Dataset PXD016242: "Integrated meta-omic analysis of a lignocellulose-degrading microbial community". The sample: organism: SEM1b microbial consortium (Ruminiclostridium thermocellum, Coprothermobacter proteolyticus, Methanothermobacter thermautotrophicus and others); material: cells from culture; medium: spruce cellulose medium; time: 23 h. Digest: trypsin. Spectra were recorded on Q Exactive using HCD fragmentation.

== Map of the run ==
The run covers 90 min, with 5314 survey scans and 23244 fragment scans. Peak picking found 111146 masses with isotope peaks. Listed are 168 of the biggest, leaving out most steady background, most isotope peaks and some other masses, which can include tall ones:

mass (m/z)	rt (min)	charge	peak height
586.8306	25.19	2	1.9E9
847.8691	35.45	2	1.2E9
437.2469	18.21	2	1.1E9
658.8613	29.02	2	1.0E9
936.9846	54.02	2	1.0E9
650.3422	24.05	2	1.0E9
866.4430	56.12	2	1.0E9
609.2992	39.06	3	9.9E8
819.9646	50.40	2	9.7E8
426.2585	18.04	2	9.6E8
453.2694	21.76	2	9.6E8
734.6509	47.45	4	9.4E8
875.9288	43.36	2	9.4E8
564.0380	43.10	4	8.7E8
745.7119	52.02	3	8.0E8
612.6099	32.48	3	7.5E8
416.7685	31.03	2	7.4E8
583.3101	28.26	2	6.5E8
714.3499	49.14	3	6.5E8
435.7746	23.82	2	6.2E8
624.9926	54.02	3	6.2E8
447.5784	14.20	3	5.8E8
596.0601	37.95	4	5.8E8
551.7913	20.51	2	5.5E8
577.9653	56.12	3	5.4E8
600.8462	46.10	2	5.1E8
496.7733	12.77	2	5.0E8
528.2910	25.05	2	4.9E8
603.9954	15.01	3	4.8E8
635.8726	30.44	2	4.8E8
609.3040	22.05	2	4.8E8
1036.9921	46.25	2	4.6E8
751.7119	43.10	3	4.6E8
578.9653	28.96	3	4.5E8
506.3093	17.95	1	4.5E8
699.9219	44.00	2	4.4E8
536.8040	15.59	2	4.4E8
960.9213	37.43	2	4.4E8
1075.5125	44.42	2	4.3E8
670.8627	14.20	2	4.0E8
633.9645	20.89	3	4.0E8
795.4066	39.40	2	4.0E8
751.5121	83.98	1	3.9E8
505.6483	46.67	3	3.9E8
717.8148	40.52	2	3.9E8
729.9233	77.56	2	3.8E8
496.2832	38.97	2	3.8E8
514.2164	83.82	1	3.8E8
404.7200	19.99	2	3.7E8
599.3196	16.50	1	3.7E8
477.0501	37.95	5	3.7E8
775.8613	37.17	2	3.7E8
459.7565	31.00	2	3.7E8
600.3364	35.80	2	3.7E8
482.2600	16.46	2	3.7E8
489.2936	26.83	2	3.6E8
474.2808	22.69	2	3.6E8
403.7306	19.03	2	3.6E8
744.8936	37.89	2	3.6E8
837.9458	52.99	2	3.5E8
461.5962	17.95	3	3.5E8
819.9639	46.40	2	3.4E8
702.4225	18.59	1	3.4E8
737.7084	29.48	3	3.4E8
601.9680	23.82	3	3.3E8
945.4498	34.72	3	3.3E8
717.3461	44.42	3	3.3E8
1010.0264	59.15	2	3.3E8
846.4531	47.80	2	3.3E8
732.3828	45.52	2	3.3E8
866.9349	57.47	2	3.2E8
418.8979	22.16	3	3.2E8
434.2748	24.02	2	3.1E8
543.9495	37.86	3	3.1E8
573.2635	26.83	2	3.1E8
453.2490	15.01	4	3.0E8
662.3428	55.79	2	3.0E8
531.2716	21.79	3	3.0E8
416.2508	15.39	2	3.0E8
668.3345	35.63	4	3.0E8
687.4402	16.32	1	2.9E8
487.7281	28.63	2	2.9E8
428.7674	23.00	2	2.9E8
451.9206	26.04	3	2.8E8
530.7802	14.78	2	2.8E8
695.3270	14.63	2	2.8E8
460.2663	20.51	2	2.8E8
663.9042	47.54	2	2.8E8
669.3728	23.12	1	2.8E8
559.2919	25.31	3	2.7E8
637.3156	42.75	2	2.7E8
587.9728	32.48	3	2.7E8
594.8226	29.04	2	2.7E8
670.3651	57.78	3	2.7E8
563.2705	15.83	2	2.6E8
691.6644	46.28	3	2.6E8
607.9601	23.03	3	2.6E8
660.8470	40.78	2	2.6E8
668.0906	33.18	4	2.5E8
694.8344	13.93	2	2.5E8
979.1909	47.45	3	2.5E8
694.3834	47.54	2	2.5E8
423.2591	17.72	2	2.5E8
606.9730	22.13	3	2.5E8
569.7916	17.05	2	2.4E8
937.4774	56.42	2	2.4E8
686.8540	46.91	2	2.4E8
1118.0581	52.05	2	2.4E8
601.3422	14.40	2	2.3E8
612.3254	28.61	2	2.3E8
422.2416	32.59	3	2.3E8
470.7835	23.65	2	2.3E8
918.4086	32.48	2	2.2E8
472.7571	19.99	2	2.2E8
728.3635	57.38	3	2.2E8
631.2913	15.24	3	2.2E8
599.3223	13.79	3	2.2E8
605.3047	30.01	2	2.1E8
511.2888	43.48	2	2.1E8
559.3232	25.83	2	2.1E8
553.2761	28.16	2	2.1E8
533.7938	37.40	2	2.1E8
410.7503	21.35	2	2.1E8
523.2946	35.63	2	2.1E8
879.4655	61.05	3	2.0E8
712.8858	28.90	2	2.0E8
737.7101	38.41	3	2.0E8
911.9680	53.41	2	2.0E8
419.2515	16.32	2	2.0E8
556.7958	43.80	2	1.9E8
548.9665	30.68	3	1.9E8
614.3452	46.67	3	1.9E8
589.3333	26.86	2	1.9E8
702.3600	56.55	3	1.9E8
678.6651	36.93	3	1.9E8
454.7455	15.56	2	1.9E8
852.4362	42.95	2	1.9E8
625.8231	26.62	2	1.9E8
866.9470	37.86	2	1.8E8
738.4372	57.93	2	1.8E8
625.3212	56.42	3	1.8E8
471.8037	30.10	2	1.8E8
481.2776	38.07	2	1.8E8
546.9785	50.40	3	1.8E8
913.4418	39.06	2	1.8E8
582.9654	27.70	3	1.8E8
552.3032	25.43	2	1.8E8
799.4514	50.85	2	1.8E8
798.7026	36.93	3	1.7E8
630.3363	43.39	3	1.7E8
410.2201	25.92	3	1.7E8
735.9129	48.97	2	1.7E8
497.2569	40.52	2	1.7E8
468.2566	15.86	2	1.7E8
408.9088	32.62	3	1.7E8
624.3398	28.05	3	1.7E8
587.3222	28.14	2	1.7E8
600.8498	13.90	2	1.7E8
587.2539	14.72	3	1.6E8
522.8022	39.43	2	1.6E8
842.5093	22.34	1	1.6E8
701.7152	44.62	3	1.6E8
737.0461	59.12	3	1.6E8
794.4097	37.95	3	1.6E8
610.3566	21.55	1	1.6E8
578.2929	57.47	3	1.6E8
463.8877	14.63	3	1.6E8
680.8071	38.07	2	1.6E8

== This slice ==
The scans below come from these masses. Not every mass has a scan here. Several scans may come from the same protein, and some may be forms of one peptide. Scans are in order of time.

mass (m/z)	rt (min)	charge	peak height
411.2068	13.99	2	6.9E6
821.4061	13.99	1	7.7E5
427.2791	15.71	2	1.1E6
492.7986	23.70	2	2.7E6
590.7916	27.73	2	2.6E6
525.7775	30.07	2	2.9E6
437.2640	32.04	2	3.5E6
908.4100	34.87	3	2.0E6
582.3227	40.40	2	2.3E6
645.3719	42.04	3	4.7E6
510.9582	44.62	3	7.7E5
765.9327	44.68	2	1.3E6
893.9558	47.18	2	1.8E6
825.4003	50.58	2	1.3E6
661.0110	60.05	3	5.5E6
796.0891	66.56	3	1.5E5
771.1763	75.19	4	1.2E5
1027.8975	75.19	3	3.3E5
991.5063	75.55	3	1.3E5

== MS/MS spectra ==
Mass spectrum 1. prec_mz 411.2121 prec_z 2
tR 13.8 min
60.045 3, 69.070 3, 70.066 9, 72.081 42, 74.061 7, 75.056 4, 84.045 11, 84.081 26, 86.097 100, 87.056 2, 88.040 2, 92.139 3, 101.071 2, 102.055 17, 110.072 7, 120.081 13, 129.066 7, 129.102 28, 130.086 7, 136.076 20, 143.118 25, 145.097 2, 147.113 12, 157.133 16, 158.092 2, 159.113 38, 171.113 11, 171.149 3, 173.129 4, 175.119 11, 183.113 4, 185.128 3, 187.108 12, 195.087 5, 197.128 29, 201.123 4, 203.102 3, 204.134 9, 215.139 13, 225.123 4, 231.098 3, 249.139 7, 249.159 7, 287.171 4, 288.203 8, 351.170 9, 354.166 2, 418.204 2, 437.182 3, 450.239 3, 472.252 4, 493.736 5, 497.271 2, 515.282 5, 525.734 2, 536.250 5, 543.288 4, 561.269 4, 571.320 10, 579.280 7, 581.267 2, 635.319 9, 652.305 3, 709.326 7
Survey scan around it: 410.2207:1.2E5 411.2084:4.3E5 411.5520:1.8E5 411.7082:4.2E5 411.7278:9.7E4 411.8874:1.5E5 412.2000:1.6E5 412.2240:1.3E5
Peptide: EIEVM[Oxidation]GK
P(correct): 85%
Runners-up: SVVVM[Oxidation]DR (10%)
Protein: Phosphoglycerate kinase (pgk, A3DBQ0, Acetivibrio thermocellus)
Peak labels, assuming the first: [(72.081, "imm. V"), (84.045, "imm. E-H2O"), (84.081, "imm. K-NH3"), (86.097, "imm. L/I"), (102.055, "a1+"), (129.102, "y1-H2O+"), (130.086, "y1-NH3+"), (147.113, "y1+"), (187.108, "y2-NH3+"), (204.134, "y2+"), (215.139, "a2+"), (225.123, "b2-H2O+"), (287.171, "y3-CH4SO+"), (351.170, "y3+"), (354.166, "b3-H2O+"), (450.239, "y4+"), (515.282, "y5-CH4SO+"), (561.269, "y5-H2O+"), (579.280, "y5+")]

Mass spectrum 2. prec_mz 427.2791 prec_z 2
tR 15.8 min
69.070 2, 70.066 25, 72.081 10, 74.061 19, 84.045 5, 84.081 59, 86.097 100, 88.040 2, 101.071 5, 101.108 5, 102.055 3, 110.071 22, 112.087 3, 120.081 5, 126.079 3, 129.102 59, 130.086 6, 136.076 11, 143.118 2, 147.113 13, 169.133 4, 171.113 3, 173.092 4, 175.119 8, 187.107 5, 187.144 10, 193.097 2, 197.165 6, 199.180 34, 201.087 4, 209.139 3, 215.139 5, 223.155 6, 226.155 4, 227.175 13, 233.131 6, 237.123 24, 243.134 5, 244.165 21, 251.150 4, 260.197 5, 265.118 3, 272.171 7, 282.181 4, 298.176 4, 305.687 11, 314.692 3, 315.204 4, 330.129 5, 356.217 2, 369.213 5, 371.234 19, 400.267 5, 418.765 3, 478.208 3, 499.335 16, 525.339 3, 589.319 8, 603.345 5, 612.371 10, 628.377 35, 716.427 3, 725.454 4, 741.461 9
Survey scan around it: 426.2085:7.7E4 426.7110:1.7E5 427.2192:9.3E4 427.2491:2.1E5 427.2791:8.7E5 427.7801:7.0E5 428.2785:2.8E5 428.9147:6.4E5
Peptide: KISPLAPK
P(correct): 99%
Protein: Iron-sulfur cofactor synthesis protein (nifS, B5Y9N1, Coprothermobacter proteolyticus)
Peak labels: [(70.066, "imm. P"), (84.081, "imm. K-NH3"), (86.097, "imm. L/I"), (101.108, "a1+"), (129.102, "y1-H2O+"), (130.086, "y1-NH3+"), (147.113, "y1+"), (226.155, "y2-H2O+"), (244.165, "y2+"), (282.181, "internal-PLA"), (298.176, "y3-NH3+"), (315.204, "y3+"), (369.213, "internal-SPLA"), (418.765, "prec-NH3++"), (525.339, "y5+"), (612.371, "y6+"), (725.454, "y7+")]

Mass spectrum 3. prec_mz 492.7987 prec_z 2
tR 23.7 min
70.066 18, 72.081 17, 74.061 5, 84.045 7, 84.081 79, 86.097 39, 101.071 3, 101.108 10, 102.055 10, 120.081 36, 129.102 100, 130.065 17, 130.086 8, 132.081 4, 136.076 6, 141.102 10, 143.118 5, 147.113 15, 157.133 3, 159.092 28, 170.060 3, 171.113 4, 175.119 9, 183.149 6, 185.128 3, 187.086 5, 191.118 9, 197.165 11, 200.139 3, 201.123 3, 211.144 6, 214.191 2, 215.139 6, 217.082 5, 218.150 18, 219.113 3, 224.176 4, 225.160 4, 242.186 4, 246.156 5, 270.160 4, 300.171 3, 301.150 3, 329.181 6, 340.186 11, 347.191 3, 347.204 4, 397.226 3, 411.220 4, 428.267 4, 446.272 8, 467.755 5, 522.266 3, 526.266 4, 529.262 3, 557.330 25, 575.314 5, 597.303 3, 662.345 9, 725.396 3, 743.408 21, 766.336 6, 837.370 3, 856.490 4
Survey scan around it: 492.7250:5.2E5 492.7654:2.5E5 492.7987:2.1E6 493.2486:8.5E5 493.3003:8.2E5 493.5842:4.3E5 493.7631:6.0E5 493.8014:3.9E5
Peptide: KIWPIEAK
P(correct): 99%
Protein: 5-methylthioadenosine/S-adenosylhomocysteine deaminase (mtaD, A0A1H2V419, Tepidimicrobium xylanilyticum)
Peak labels: [(70.066, "imm. P"), (84.045, "imm. E-H2O"), (84.081, "imm. K-NH3"), (86.097, "imm. L/I"), (101.108, "a1+"), (102.055, "imm. E"), (129.102, "y1-H2O+"), (130.086, "y1-NH3+"), (147.113, "y1+"), (159.092, "imm. W"), (200.139, "y2-H2O+"), (201.123, "y2-NH3+"), (214.191, "a2+"), (218.150, "y2+"), (224.176, "b2-H2O+"), (225.160, "b2-NH3+"), (242.186, "b2+"), (270.160, "y5-H2O++"), (329.181, "y3-H2O+"), (340.186, "internal-PIE"), (347.191, "y3+"), (397.226, "internal-IWP"), (411.220, "internal-PIEA"), (428.267, "b3+"), (526.266, "internal-WPIE"), (557.330, "y5+"), (725.396, "y6-H2O+"), (743.408, "y6+"), (856.490, "y7+")]

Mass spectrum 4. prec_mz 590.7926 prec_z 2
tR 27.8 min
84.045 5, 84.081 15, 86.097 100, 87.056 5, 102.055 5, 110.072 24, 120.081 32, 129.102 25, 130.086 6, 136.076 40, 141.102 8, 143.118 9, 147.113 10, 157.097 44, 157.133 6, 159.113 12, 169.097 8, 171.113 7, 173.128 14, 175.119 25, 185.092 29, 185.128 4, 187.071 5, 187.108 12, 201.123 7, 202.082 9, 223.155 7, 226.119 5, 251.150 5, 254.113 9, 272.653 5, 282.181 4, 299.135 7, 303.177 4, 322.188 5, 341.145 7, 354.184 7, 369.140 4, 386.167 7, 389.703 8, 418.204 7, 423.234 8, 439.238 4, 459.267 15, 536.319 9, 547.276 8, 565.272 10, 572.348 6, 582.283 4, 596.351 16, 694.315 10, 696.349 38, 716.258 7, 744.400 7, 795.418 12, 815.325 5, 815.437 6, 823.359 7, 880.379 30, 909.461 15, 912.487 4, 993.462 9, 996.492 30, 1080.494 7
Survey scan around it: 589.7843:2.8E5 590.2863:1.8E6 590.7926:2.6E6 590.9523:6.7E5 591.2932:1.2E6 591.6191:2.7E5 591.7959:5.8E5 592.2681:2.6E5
Peptide: SPSNVC[Carbamidomethyl]LTFR
P(correct): 99%
Protein: Iron-sulfur cofactor synthesis protein (nifS, B5Y9N1, Coprothermobacter proteolyticus)
Peak labels: [(86.097, "imm. L/I"), (87.056, "imm. N"), (120.081, "imm. F"), (157.097, "a2+"), (175.119, "y1+"), (185.092, "b2+"), (202.082, "internal-SN"), (254.113, "b3-H2O+"), (299.135, "internal-PSN"), (322.188, "y2+"), (369.140, "b4-NH3+"), (386.167, "b4+"), (389.703, "y6-NH3++"), (423.234, "y3+"), (536.319, "y4+"), (547.276, "y9++"), (582.283, "prec-NH3++"), (696.349, "y5+"), (795.418, "y6+"), (909.461, "y7+"), (996.492, "y8+")]

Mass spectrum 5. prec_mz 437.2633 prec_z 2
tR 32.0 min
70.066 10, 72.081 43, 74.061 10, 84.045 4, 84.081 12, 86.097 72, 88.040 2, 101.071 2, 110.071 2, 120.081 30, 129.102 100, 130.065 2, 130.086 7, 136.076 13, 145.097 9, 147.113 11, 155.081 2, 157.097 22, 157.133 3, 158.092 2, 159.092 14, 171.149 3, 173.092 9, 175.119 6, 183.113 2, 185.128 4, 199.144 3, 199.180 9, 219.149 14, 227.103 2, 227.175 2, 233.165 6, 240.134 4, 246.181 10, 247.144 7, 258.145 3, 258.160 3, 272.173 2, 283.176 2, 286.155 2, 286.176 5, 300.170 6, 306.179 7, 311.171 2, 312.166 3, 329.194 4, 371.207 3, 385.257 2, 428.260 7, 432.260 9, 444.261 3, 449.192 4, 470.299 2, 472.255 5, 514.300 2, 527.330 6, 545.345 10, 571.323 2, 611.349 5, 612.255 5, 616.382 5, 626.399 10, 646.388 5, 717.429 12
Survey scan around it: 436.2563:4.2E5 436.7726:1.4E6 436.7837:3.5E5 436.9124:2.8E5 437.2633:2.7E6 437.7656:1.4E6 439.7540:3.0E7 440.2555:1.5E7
Peptide: GVTALWVK
P(correct): 99%
Protein: Iron-sulfur cofactor synthesis protein (nifS, B5Y9N1, Coprothermobacter proteolyticus)
Peak labels: [(72.081, "imm. V"), (74.061, "imm. T"), (84.081, "imm. K-NH3"), (86.097, "imm. L/I"), (129.102, "a2+"), (130.086, "y1-NH3+"), (145.097, "internal-TA-CO"), (147.113, "y1+"), (155.081, "internal-TA-H2O"), (157.097, "b2+"), (157.133, "internal-AL-CO"), (159.092, "imm. W"), (173.092, "internal-TA"), (185.128, "internal-AL"), (240.134, "b3-H2O+"), (246.181, "y2+"), (258.145, "b3+"), (258.160, "internal-WV-CO"), (272.173, "internal-LW-CO"), (286.155, "internal-WV"), (286.176, "internal-TAL"), (300.170, "internal-LW"), (311.171, "b4-H2O+"), (371.207, "internal-ALW"), (428.260, "prec-H2O++"), (432.260, "y3+"), (472.255, "internal-TALW"), (527.330, "y4-H2O+"), (545.345, "y4+"), (616.382, "y5+"), (717.429, "y6+")]

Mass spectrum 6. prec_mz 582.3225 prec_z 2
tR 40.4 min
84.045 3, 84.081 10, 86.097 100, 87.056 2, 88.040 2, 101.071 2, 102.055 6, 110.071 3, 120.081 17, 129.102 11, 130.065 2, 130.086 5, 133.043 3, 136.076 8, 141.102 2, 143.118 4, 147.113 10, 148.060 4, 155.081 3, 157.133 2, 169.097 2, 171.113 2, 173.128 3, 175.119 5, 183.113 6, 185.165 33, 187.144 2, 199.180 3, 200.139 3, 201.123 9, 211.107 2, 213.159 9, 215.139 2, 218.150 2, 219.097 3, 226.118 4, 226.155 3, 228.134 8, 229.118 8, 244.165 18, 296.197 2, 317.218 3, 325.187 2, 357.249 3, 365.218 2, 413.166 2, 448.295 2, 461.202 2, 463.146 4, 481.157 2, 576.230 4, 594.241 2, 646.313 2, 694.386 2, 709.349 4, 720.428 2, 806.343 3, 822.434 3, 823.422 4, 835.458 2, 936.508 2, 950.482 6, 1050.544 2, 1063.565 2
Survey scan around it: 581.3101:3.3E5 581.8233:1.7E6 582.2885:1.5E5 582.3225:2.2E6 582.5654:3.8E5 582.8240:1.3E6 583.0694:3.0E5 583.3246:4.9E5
Peptide: INITIDEFAK
P(correct): 85%
Runners-up: another sequence or form (15%)
Protein: AAA ATPase central domain protein (Cthe_2407, A3DI30, Acetivibrio thermocellus)
Peak labels: [(84.045, "imm. E-H2O"), (84.081, "imm. K-NH3"), (86.097, "imm. L/I"), (87.056, "imm. N"), (88.040, "imm. D"), (102.055, "imm. E"), (120.081, "imm. F"), (129.102, "y1-H2O+"), (130.086, "y1-NH3+"), (147.113, "y1+"), (187.144, "internal-IT-CO"), (200.139, "a2+"), (201.123, "y2-NH3+"), (211.107, "b2-NH3+"), (215.139, "internal-IT"), (218.150, "y2+"), (228.134, "b2+"), (229.118, "internal-ID"), (365.218, "y3+"), (823.422, "y7+"), (936.508, "y8+"), (1050.544, "y9+")]

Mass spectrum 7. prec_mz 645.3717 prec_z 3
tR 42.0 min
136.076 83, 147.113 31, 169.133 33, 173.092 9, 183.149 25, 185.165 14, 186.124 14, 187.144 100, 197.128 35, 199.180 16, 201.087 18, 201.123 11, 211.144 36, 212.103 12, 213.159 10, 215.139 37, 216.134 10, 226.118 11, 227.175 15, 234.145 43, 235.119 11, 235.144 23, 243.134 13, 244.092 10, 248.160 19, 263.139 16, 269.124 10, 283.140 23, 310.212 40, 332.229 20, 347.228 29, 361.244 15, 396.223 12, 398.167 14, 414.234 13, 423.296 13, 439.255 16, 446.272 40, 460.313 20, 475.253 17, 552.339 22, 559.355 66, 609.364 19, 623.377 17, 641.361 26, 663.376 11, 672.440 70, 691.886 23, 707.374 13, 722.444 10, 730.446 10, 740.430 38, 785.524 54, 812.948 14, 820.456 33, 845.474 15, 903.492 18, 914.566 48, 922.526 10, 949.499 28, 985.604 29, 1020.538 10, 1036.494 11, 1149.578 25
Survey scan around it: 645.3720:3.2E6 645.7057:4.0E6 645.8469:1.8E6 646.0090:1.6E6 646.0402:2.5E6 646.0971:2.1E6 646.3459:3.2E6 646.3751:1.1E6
Peptide: no confident match

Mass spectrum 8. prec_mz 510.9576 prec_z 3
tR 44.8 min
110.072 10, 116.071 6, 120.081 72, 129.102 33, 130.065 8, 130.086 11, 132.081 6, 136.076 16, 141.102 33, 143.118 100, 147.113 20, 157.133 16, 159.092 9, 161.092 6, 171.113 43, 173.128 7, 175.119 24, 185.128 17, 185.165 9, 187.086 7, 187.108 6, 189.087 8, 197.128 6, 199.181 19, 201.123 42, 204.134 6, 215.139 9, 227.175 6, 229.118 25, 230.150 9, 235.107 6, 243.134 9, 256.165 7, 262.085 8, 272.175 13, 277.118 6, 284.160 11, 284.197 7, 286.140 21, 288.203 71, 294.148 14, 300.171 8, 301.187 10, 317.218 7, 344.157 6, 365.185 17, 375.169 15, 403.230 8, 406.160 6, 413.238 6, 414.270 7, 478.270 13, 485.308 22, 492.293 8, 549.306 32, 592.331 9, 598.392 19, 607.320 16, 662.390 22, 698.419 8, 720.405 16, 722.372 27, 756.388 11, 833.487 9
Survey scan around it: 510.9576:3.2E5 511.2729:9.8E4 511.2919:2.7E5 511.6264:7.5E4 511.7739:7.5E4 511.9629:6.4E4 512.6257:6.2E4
Peptide: VALETNQLIALAM[Oxidation]K
P(correct): 99%
Protein: Pyruvate synthase subunit PorA (Pyruvate oxidoreductasealpha chain) (POR) (Pyruvic-ferredoxin oxidoreductase subunit alpha) (COPRO5265_1197, B5Y9Q8, Coprothermobacter proteolyticus)
Peak labels: [(129.102, "y1-H2O+"), (130.086, "y1-NH3+"), (143.118, "a2+"), (147.113, "y1+"), (171.113, "b2+"), (230.150, "y2-CH4SO+"), (256.165, "internal-ALA"), (277.118, "y2-NH3+"), (284.197, "b3+"), (294.148, "y2+"), (301.187, "y3-CH4SO+"), (344.157, "internal-TNQ"), (365.185, "y3+"), (413.238, "b4+"), (414.270, "y4-CH4SO+"), (478.270, "y4+"), (485.308, "y5-CH4SO+"), (549.306, "y5+"), (598.392, "y6-CH4SO+"), (662.390, "y6+"), (756.388, "b7+")]

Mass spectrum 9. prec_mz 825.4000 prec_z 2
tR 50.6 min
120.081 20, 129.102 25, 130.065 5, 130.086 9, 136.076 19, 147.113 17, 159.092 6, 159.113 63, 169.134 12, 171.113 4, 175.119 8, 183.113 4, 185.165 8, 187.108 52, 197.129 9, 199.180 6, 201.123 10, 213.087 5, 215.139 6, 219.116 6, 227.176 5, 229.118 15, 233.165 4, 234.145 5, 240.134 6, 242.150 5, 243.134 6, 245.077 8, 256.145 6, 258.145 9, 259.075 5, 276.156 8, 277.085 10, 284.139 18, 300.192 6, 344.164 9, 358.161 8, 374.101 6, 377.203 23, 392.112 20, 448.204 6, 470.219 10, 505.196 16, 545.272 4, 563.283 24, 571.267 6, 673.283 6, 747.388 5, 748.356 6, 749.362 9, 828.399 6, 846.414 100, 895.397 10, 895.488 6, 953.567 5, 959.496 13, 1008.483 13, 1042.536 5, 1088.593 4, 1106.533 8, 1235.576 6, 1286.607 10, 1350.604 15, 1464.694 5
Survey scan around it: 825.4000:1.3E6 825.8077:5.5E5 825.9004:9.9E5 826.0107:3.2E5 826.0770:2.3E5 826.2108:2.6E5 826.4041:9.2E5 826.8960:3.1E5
Peptide: SVIDEM[Oxidation]IPWWTEK
P(correct): 99%
Protein: Iron-sulfur cofactor synthesis protein (nifS, B5Y9N1, Coprothermobacter proteolyticus)
Peak labels: [(129.102, "y1-H2O+"), (130.086, "y1-NH3+"), (147.113, "y1+"), (159.092, "imm. W"), (159.113, "a2+"), (187.108, "b2+"), (201.123, "internal-ID-CO"), (229.118, "internal-ID"), (245.077, "internal-DE"), (256.145, "internal-PW-CO"), (258.145, "y2-H2O+"), (259.075, "internal-EM[Oxidation]-H2O"), (276.156, "y2+"), (277.085, "internal-EM[Oxidation]"), (284.139, "internal-PW"), (300.192, "b3+"), (358.161, "internal-IDE"), (374.101, "internal-DEM[Oxidation]-H2O"), (377.203, "y3+"), (392.112, "internal-DEM[Oxidation]"), (470.219, "internal-PWW"), (505.196, "internal-IDEM[Oxidation]"), (545.272, "y4-H2O+"), (563.283, "y4+"), (571.267, "internal-PWWT"), (673.283, "b6-H2O+"), (749.362, "y5+"), (828.399, "y6-H2O+"), (846.414, "y6+"), (959.496, "y7+"), (1042.536, "y8-CH4SO+"), (1106.533, "y8+"), (1235.576, "y9+"), (1286.607, "y10-CH4SO+"), (1350.604, "y10+")]

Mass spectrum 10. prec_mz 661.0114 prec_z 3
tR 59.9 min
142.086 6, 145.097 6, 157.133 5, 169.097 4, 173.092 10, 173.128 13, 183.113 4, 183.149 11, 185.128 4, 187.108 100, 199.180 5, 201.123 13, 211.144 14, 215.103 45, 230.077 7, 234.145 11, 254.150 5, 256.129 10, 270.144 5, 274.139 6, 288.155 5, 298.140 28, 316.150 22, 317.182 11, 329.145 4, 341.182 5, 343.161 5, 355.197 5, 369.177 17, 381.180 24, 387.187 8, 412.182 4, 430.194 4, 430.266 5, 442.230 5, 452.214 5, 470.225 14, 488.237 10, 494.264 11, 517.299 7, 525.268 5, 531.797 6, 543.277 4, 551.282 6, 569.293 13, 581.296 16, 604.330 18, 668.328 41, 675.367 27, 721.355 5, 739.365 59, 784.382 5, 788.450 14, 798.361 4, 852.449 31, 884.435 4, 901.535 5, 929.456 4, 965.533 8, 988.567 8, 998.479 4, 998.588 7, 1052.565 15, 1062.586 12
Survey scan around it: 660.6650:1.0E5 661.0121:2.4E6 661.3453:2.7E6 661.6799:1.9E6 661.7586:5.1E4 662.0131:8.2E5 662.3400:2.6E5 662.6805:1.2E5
Peptide: DVTATVDNLSLIASSIM[Oxidation]SK
P(correct): 75%
Runners-up: another sequence or form (25%)
Peak labels: [(145.097, "internal-TA-CO"), (157.133, "internal-IA-CO"), (173.092, "internal-TA"), (173.128, "internal-VT-CO"), (183.113, "internal-VT-H2O"), (185.128, "internal-IA"), (187.108, "a2+"), (201.123, "internal-VT"), (215.103, "b2+"), (230.077, "internal-DN"), (234.145, "y2+"), (256.129, "internal-TAT-H2O"), (274.139, "internal-TAT"), (288.155, "a3+"), (298.140, "b3-H2O+"), (316.150, "b3+"), (317.182, "y3-CH4SO+"), (329.145, "internal-VDN"), (343.161, "internal-DNL"), (369.177, "b4-H2O+"), (381.180, "y3+"), (387.187, "b4+"), (430.194, "internal-TVDN"), (430.266, "y4-CH4SO+"), (442.230, "internal-VDNL"), (470.225, "b5-H2O+"), (488.237, "b5+"), (494.264, "y4+"), (517.299, "y5-CH4SO+"), (569.293, "b6-H2O+"), (581.296, "y5+"), (604.330, "y6-CH4SO+"), (668.328, "y6+"), (675.367, "y7-CH4SO+"), (721.355, "y7-H2O+"), (739.365, "y7+"), (788.450, "y8-CH4SO+"), (798.361, "b8-H2O+"), (852.449, "y8+"), (901.535, "y9-CH4SO+"), (929.456, "b9+"), (965.533, "y9+"), (988.567, "y10-CH4SO+"), (998.479, "b10-H2O+"), (1052.565, "y10+")]

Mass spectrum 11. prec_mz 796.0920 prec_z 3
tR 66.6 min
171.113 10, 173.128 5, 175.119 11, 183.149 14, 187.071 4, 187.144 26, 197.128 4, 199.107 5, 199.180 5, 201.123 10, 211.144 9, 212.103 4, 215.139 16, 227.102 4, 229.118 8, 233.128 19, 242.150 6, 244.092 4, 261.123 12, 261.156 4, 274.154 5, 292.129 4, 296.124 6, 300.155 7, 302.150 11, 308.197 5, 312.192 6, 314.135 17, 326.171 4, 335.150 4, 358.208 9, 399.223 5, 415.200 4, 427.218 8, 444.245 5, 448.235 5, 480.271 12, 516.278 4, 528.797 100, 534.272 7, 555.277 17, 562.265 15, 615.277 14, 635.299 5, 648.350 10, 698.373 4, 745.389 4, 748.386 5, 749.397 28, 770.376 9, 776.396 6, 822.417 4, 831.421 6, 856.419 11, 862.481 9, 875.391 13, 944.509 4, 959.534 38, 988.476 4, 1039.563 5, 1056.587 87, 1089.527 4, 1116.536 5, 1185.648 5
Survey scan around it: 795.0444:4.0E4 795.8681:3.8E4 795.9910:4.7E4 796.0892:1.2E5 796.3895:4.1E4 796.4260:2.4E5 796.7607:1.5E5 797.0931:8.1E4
Peptide: TLPYPGFPTDLQPPVTSLLC[Propionamide]R
P(correct): 35%
Runners-up: another sequence or form (65%)
Protein: UDP-N-acetylglucosamine 1-carboxyvinyltransferase (murA3, L7VTM8, Thermoclostridium stercorarium), if the peptide is right
Peak labels: [(171.113, "internal-PT-CO"), (173.128, "internal-VT-CO"), (175.119, "y1+"), (183.149, "internal-LP-CO"), (187.144, "a2+"), (197.128, "b2-H2O+"), (199.107, "internal-PT"), (201.123, "internal-VT"), (211.144, "internal-LP"), (215.139, "b2+"), (229.118, "internal-DL"), (233.128, "internal-PY-CO"), (242.150, "internal-LQ"), (261.123, "internal-PY"), (296.124, "internal-PTD-H2O"), (302.150, "internal-PGF"), (312.192, "b3+"), (314.135, "internal-PTD"), (415.200, "internal-PYPG"), (427.218, "internal-PTDL"), (480.271, "y8++"), (528.797, "y9++"), (555.277, "internal-PTDLQ"), (562.265, "internal-PYPGF"), (615.277, "internal-PGFPTD"), (698.373, "y12-NH3++"), (776.396, "b7+"), (862.481, "y7+"), (959.534, "y8+"), (1039.563, "y9-NH3+"), (1056.587, "y9+"), (1089.527, "b10+")]

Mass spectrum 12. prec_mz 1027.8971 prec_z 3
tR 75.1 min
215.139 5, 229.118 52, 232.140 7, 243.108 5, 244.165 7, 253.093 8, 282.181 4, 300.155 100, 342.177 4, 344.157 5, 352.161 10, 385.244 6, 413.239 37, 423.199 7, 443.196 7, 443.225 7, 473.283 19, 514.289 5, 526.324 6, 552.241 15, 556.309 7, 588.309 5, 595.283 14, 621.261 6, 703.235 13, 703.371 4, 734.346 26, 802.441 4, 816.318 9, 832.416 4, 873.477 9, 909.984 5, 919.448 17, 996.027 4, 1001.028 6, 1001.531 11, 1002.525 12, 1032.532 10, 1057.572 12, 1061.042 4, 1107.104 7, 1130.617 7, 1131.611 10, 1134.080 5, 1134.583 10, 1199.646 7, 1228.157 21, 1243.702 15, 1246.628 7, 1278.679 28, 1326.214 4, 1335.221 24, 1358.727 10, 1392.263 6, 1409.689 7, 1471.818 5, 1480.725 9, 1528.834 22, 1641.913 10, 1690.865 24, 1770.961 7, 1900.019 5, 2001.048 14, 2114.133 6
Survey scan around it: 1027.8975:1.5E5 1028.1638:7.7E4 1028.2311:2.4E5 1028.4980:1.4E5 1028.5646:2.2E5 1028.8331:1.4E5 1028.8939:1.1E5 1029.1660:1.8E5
Peptide: DIAILTGGQVITEELGLDLKEATLDQLGR
P(correct): 99%
Protein: Chaperonin GroEL (groEL, L7VN33, Thermoclostridium stercorarium)
Peak labels: [(215.139, "internal-LT"), (229.118, "b2+"), (232.140, "y2+"), (243.108, "internal-GGQ"), (300.155, "b3+"), (342.177, "internal-GGQV"), (344.157, "internal-TGGQ"), (385.244, "a4+"), (413.239, "b4+"), (473.283, "y4+"), (526.324, "b5+"), (588.309, "y5+"), (802.441, "y7+"), (873.477, "y8+"), (1001.028, "y18++"), (1001.531, "y18++ M+1"), (1002.525, "y9+"), (1057.572, "y19++"), (1107.104, "y20++"), (1130.617, "y10+"), (1131.611, "b22-H2O++"), (1199.646, "y22++"), (1228.157, "y23++"), (1243.702, "y11+"), (1278.679, "y24++"), (1326.214, "y25-H2O++"), (1335.221, "y25++"), (1358.727, "y12+"), (1471.818, "y13+"), (1528.834, "y14+"), (1641.913, "y15+"), (1770.961, "y16+"), (2001.048, "y18+"), (2114.133, "y19+")]

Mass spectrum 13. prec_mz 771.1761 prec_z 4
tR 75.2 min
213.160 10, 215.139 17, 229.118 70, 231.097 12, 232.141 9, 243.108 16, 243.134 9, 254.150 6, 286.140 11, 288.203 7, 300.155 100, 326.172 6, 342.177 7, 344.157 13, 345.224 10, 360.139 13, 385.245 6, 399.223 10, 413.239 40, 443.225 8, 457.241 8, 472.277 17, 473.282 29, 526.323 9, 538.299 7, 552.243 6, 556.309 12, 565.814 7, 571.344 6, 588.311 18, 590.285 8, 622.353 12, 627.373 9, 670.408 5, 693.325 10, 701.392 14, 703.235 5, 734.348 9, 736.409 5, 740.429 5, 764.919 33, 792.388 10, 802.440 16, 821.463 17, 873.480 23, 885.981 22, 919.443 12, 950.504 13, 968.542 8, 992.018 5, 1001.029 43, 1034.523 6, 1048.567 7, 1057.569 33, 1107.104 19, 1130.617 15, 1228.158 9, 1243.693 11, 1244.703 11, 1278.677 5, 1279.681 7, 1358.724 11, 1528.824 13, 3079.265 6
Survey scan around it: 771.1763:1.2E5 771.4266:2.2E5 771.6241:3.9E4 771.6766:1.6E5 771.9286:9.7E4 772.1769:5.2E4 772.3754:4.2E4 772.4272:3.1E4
The same neutral mass as scan 12, at another charge and at about the same time. Shared peaks include scan 12's y11+, y12+, y14+, y18++, y19++, y20++, y23++ and y24++.
Peptide: DIAILTGGQVITEELGLDLKEATLDQLGR
P(correct): 99%
Protein: Chaperonin GroEL (groEL, L7VN33, Thermoclostridium stercorarium)
Peak labels: [(213.160, "internal-VI"), (215.139, "internal-LT"), (229.118, "b2+"), (231.097, "internal-TE"), (232.141, "y2+"), (243.108, "internal-GGQ"), (243.134, "internal-EL"), (286.140, "internal-GLD"), (300.155, "b3+"), (342.177, "internal-GGQV"), (344.157, "internal-TGGQ"), (345.224, "y3+"), (360.139, "internal-TEE"), (385.245, "a4+"), (399.223, "internal-LGLD"), (413.239, "b4+"), (473.282, "y4+"), (526.323, "b5+"), (565.814, "y10++"), (588.311, "y5+"), (622.353, "y11++"), (627.373, "b6+"), (701.392, "y6+"), (736.409, "y13++"), (764.919, "y14++"), (802.440, "y7+"), (821.463, "y15++"), (873.480, "y8+"), (885.981, "y16++"), (950.504, "y17++"), (968.542, "b10+"), (992.018, "y18-H2O++"), (1001.029, "y18++"), (1048.567, "y19-H2O++"), (1057.569, "y19++"), (1107.104, "y20++"), (1130.617, "y10+"), (1228.158, "y23++"), (1243.693, "y11+"), (1244.703, "y11+ M+1"), (1278.677, "y24++"), (1358.724, "y12+"), (1528.824, "y14+")]

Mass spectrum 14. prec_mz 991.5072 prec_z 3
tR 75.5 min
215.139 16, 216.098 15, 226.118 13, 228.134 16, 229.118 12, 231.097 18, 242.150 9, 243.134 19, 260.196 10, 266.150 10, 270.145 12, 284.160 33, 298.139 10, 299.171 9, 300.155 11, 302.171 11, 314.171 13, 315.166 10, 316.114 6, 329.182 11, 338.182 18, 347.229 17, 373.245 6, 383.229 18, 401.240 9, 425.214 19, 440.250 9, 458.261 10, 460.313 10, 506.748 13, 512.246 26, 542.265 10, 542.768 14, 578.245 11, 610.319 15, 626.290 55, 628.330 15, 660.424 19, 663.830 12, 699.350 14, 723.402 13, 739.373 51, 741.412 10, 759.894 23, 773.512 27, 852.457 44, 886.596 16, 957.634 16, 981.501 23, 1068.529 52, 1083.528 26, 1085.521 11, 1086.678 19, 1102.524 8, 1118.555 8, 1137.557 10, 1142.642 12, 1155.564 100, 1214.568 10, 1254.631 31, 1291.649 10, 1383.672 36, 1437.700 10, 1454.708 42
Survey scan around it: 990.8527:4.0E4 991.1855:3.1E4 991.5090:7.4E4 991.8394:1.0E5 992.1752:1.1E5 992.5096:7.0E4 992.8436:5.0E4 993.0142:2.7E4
Peptide: ISTVGSTIVM[Oxidation]TANNLAEVSSEILNSSYR
P(correct): 99%
Protein: AAA ATPase central domain protein (Cthe_2407, A3DI30, Acetivibrio thermocellus)
Peak labels: [(215.139, "internal-TI"), (228.134, "internal-NL"), (229.118, "internal-EV"), (243.134, "internal-EI"), (284.160, "b3-H2O+"), (299.171, "internal-NLA"), (300.155, "internal-AEV"), (302.171, "b3+"), (314.171, "internal-LAE"), (315.166, "internal-LNS"), (338.182, "y2+"), (373.245, "a4+"), (383.229, "b4-H2O+"), (401.240, "b4+"), (425.214, "y3+"), (440.250, "b5-H2O+"), (458.261, "b5+"), (512.246, "y4+"), (626.290, "y5+"), (628.330, "b7-H2O+"), (739.373, "y6+"), (741.412, "b8-H2O+"), (852.457, "y7+"), (981.501, "y8+"), (1068.529, "y9+"), (1137.557, "y10-H2O+"), (1155.564, "y10+"), (1254.631, "y11+"), (1291.649, "b13+"), (1383.672, "y12+"), (1454.708, "y13+")]

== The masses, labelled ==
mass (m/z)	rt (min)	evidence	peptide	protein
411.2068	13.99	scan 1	EIEVM[Oxidation]GK	pgk
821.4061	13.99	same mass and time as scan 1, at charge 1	EIEVM[Oxidation]GK	pgk
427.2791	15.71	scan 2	KISPLAPK	nifS
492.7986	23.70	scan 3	KIWPIEAK	mtaD
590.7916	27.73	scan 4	SPSNVC[Carbamidomethyl]LTFR	nifS
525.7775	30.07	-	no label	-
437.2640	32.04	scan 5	GVTALWVK	nifS
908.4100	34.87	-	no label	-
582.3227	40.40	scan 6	INITIDEFAK	AAA ATPase central domain protein (A3DI30)
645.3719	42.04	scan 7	no label	-
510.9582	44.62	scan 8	VALETNQLIALAM[Oxidation]K	Pyruvate synthase subunit PorA (Pyruvate oxidoreductasealpha chain) (POR) (Pyruvic-ferredoxin oxidoreductase subunit alpha) (B5Y9Q8)
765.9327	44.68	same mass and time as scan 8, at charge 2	VALETNQLIALAM[Oxidation]K	Pyruvate synthase subunit PorA (Pyruvate oxidoreductasealpha chain) (POR) (Pyruvic-ferredoxin oxidoreductase subunit alpha) (B5Y9Q8)
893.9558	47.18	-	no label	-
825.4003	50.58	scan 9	SVIDEM[Oxidation]IPWWTEK	nifS
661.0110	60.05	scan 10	DVTATVDNLSLIASSIM[Oxidation]SK (uncertain)	-
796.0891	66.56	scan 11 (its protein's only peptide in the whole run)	TLPYPGFPTDLQPPVTSLLC[Propionamide]R (only a guess)	murA3, if the peptide is right (rests on one peptide)
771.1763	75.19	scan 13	DIAILTGGQVITEELGLDLKEATLDQLGR	groEL
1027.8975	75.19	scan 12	DIAILTGGQVITEELGLDLKEATLDQLGR	groEL
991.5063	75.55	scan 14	ISTVGSTIVM[Oxidation]TANNLAEVSSEILNSSYR	AAA ATPase central domain protein (A3DI30)

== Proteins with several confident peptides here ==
- Scans 2, 4, 5 and 9: 4 peptides of Iron-sulfur cofactor synthesis protein (nifS, B5Y9N1, Coprothermobacter proteolyticus). These scans cover residues 16-28, 211-218, 296-305 and 383-390 of its 394 residues.
- Scans 6 and 14: 2 peptides of AAA ATPase central domain protein (Cthe_2407, A3DI30, Acetivibrio thermocellus). These scans cover residues 142-169 and 198-207 of its 540 residues.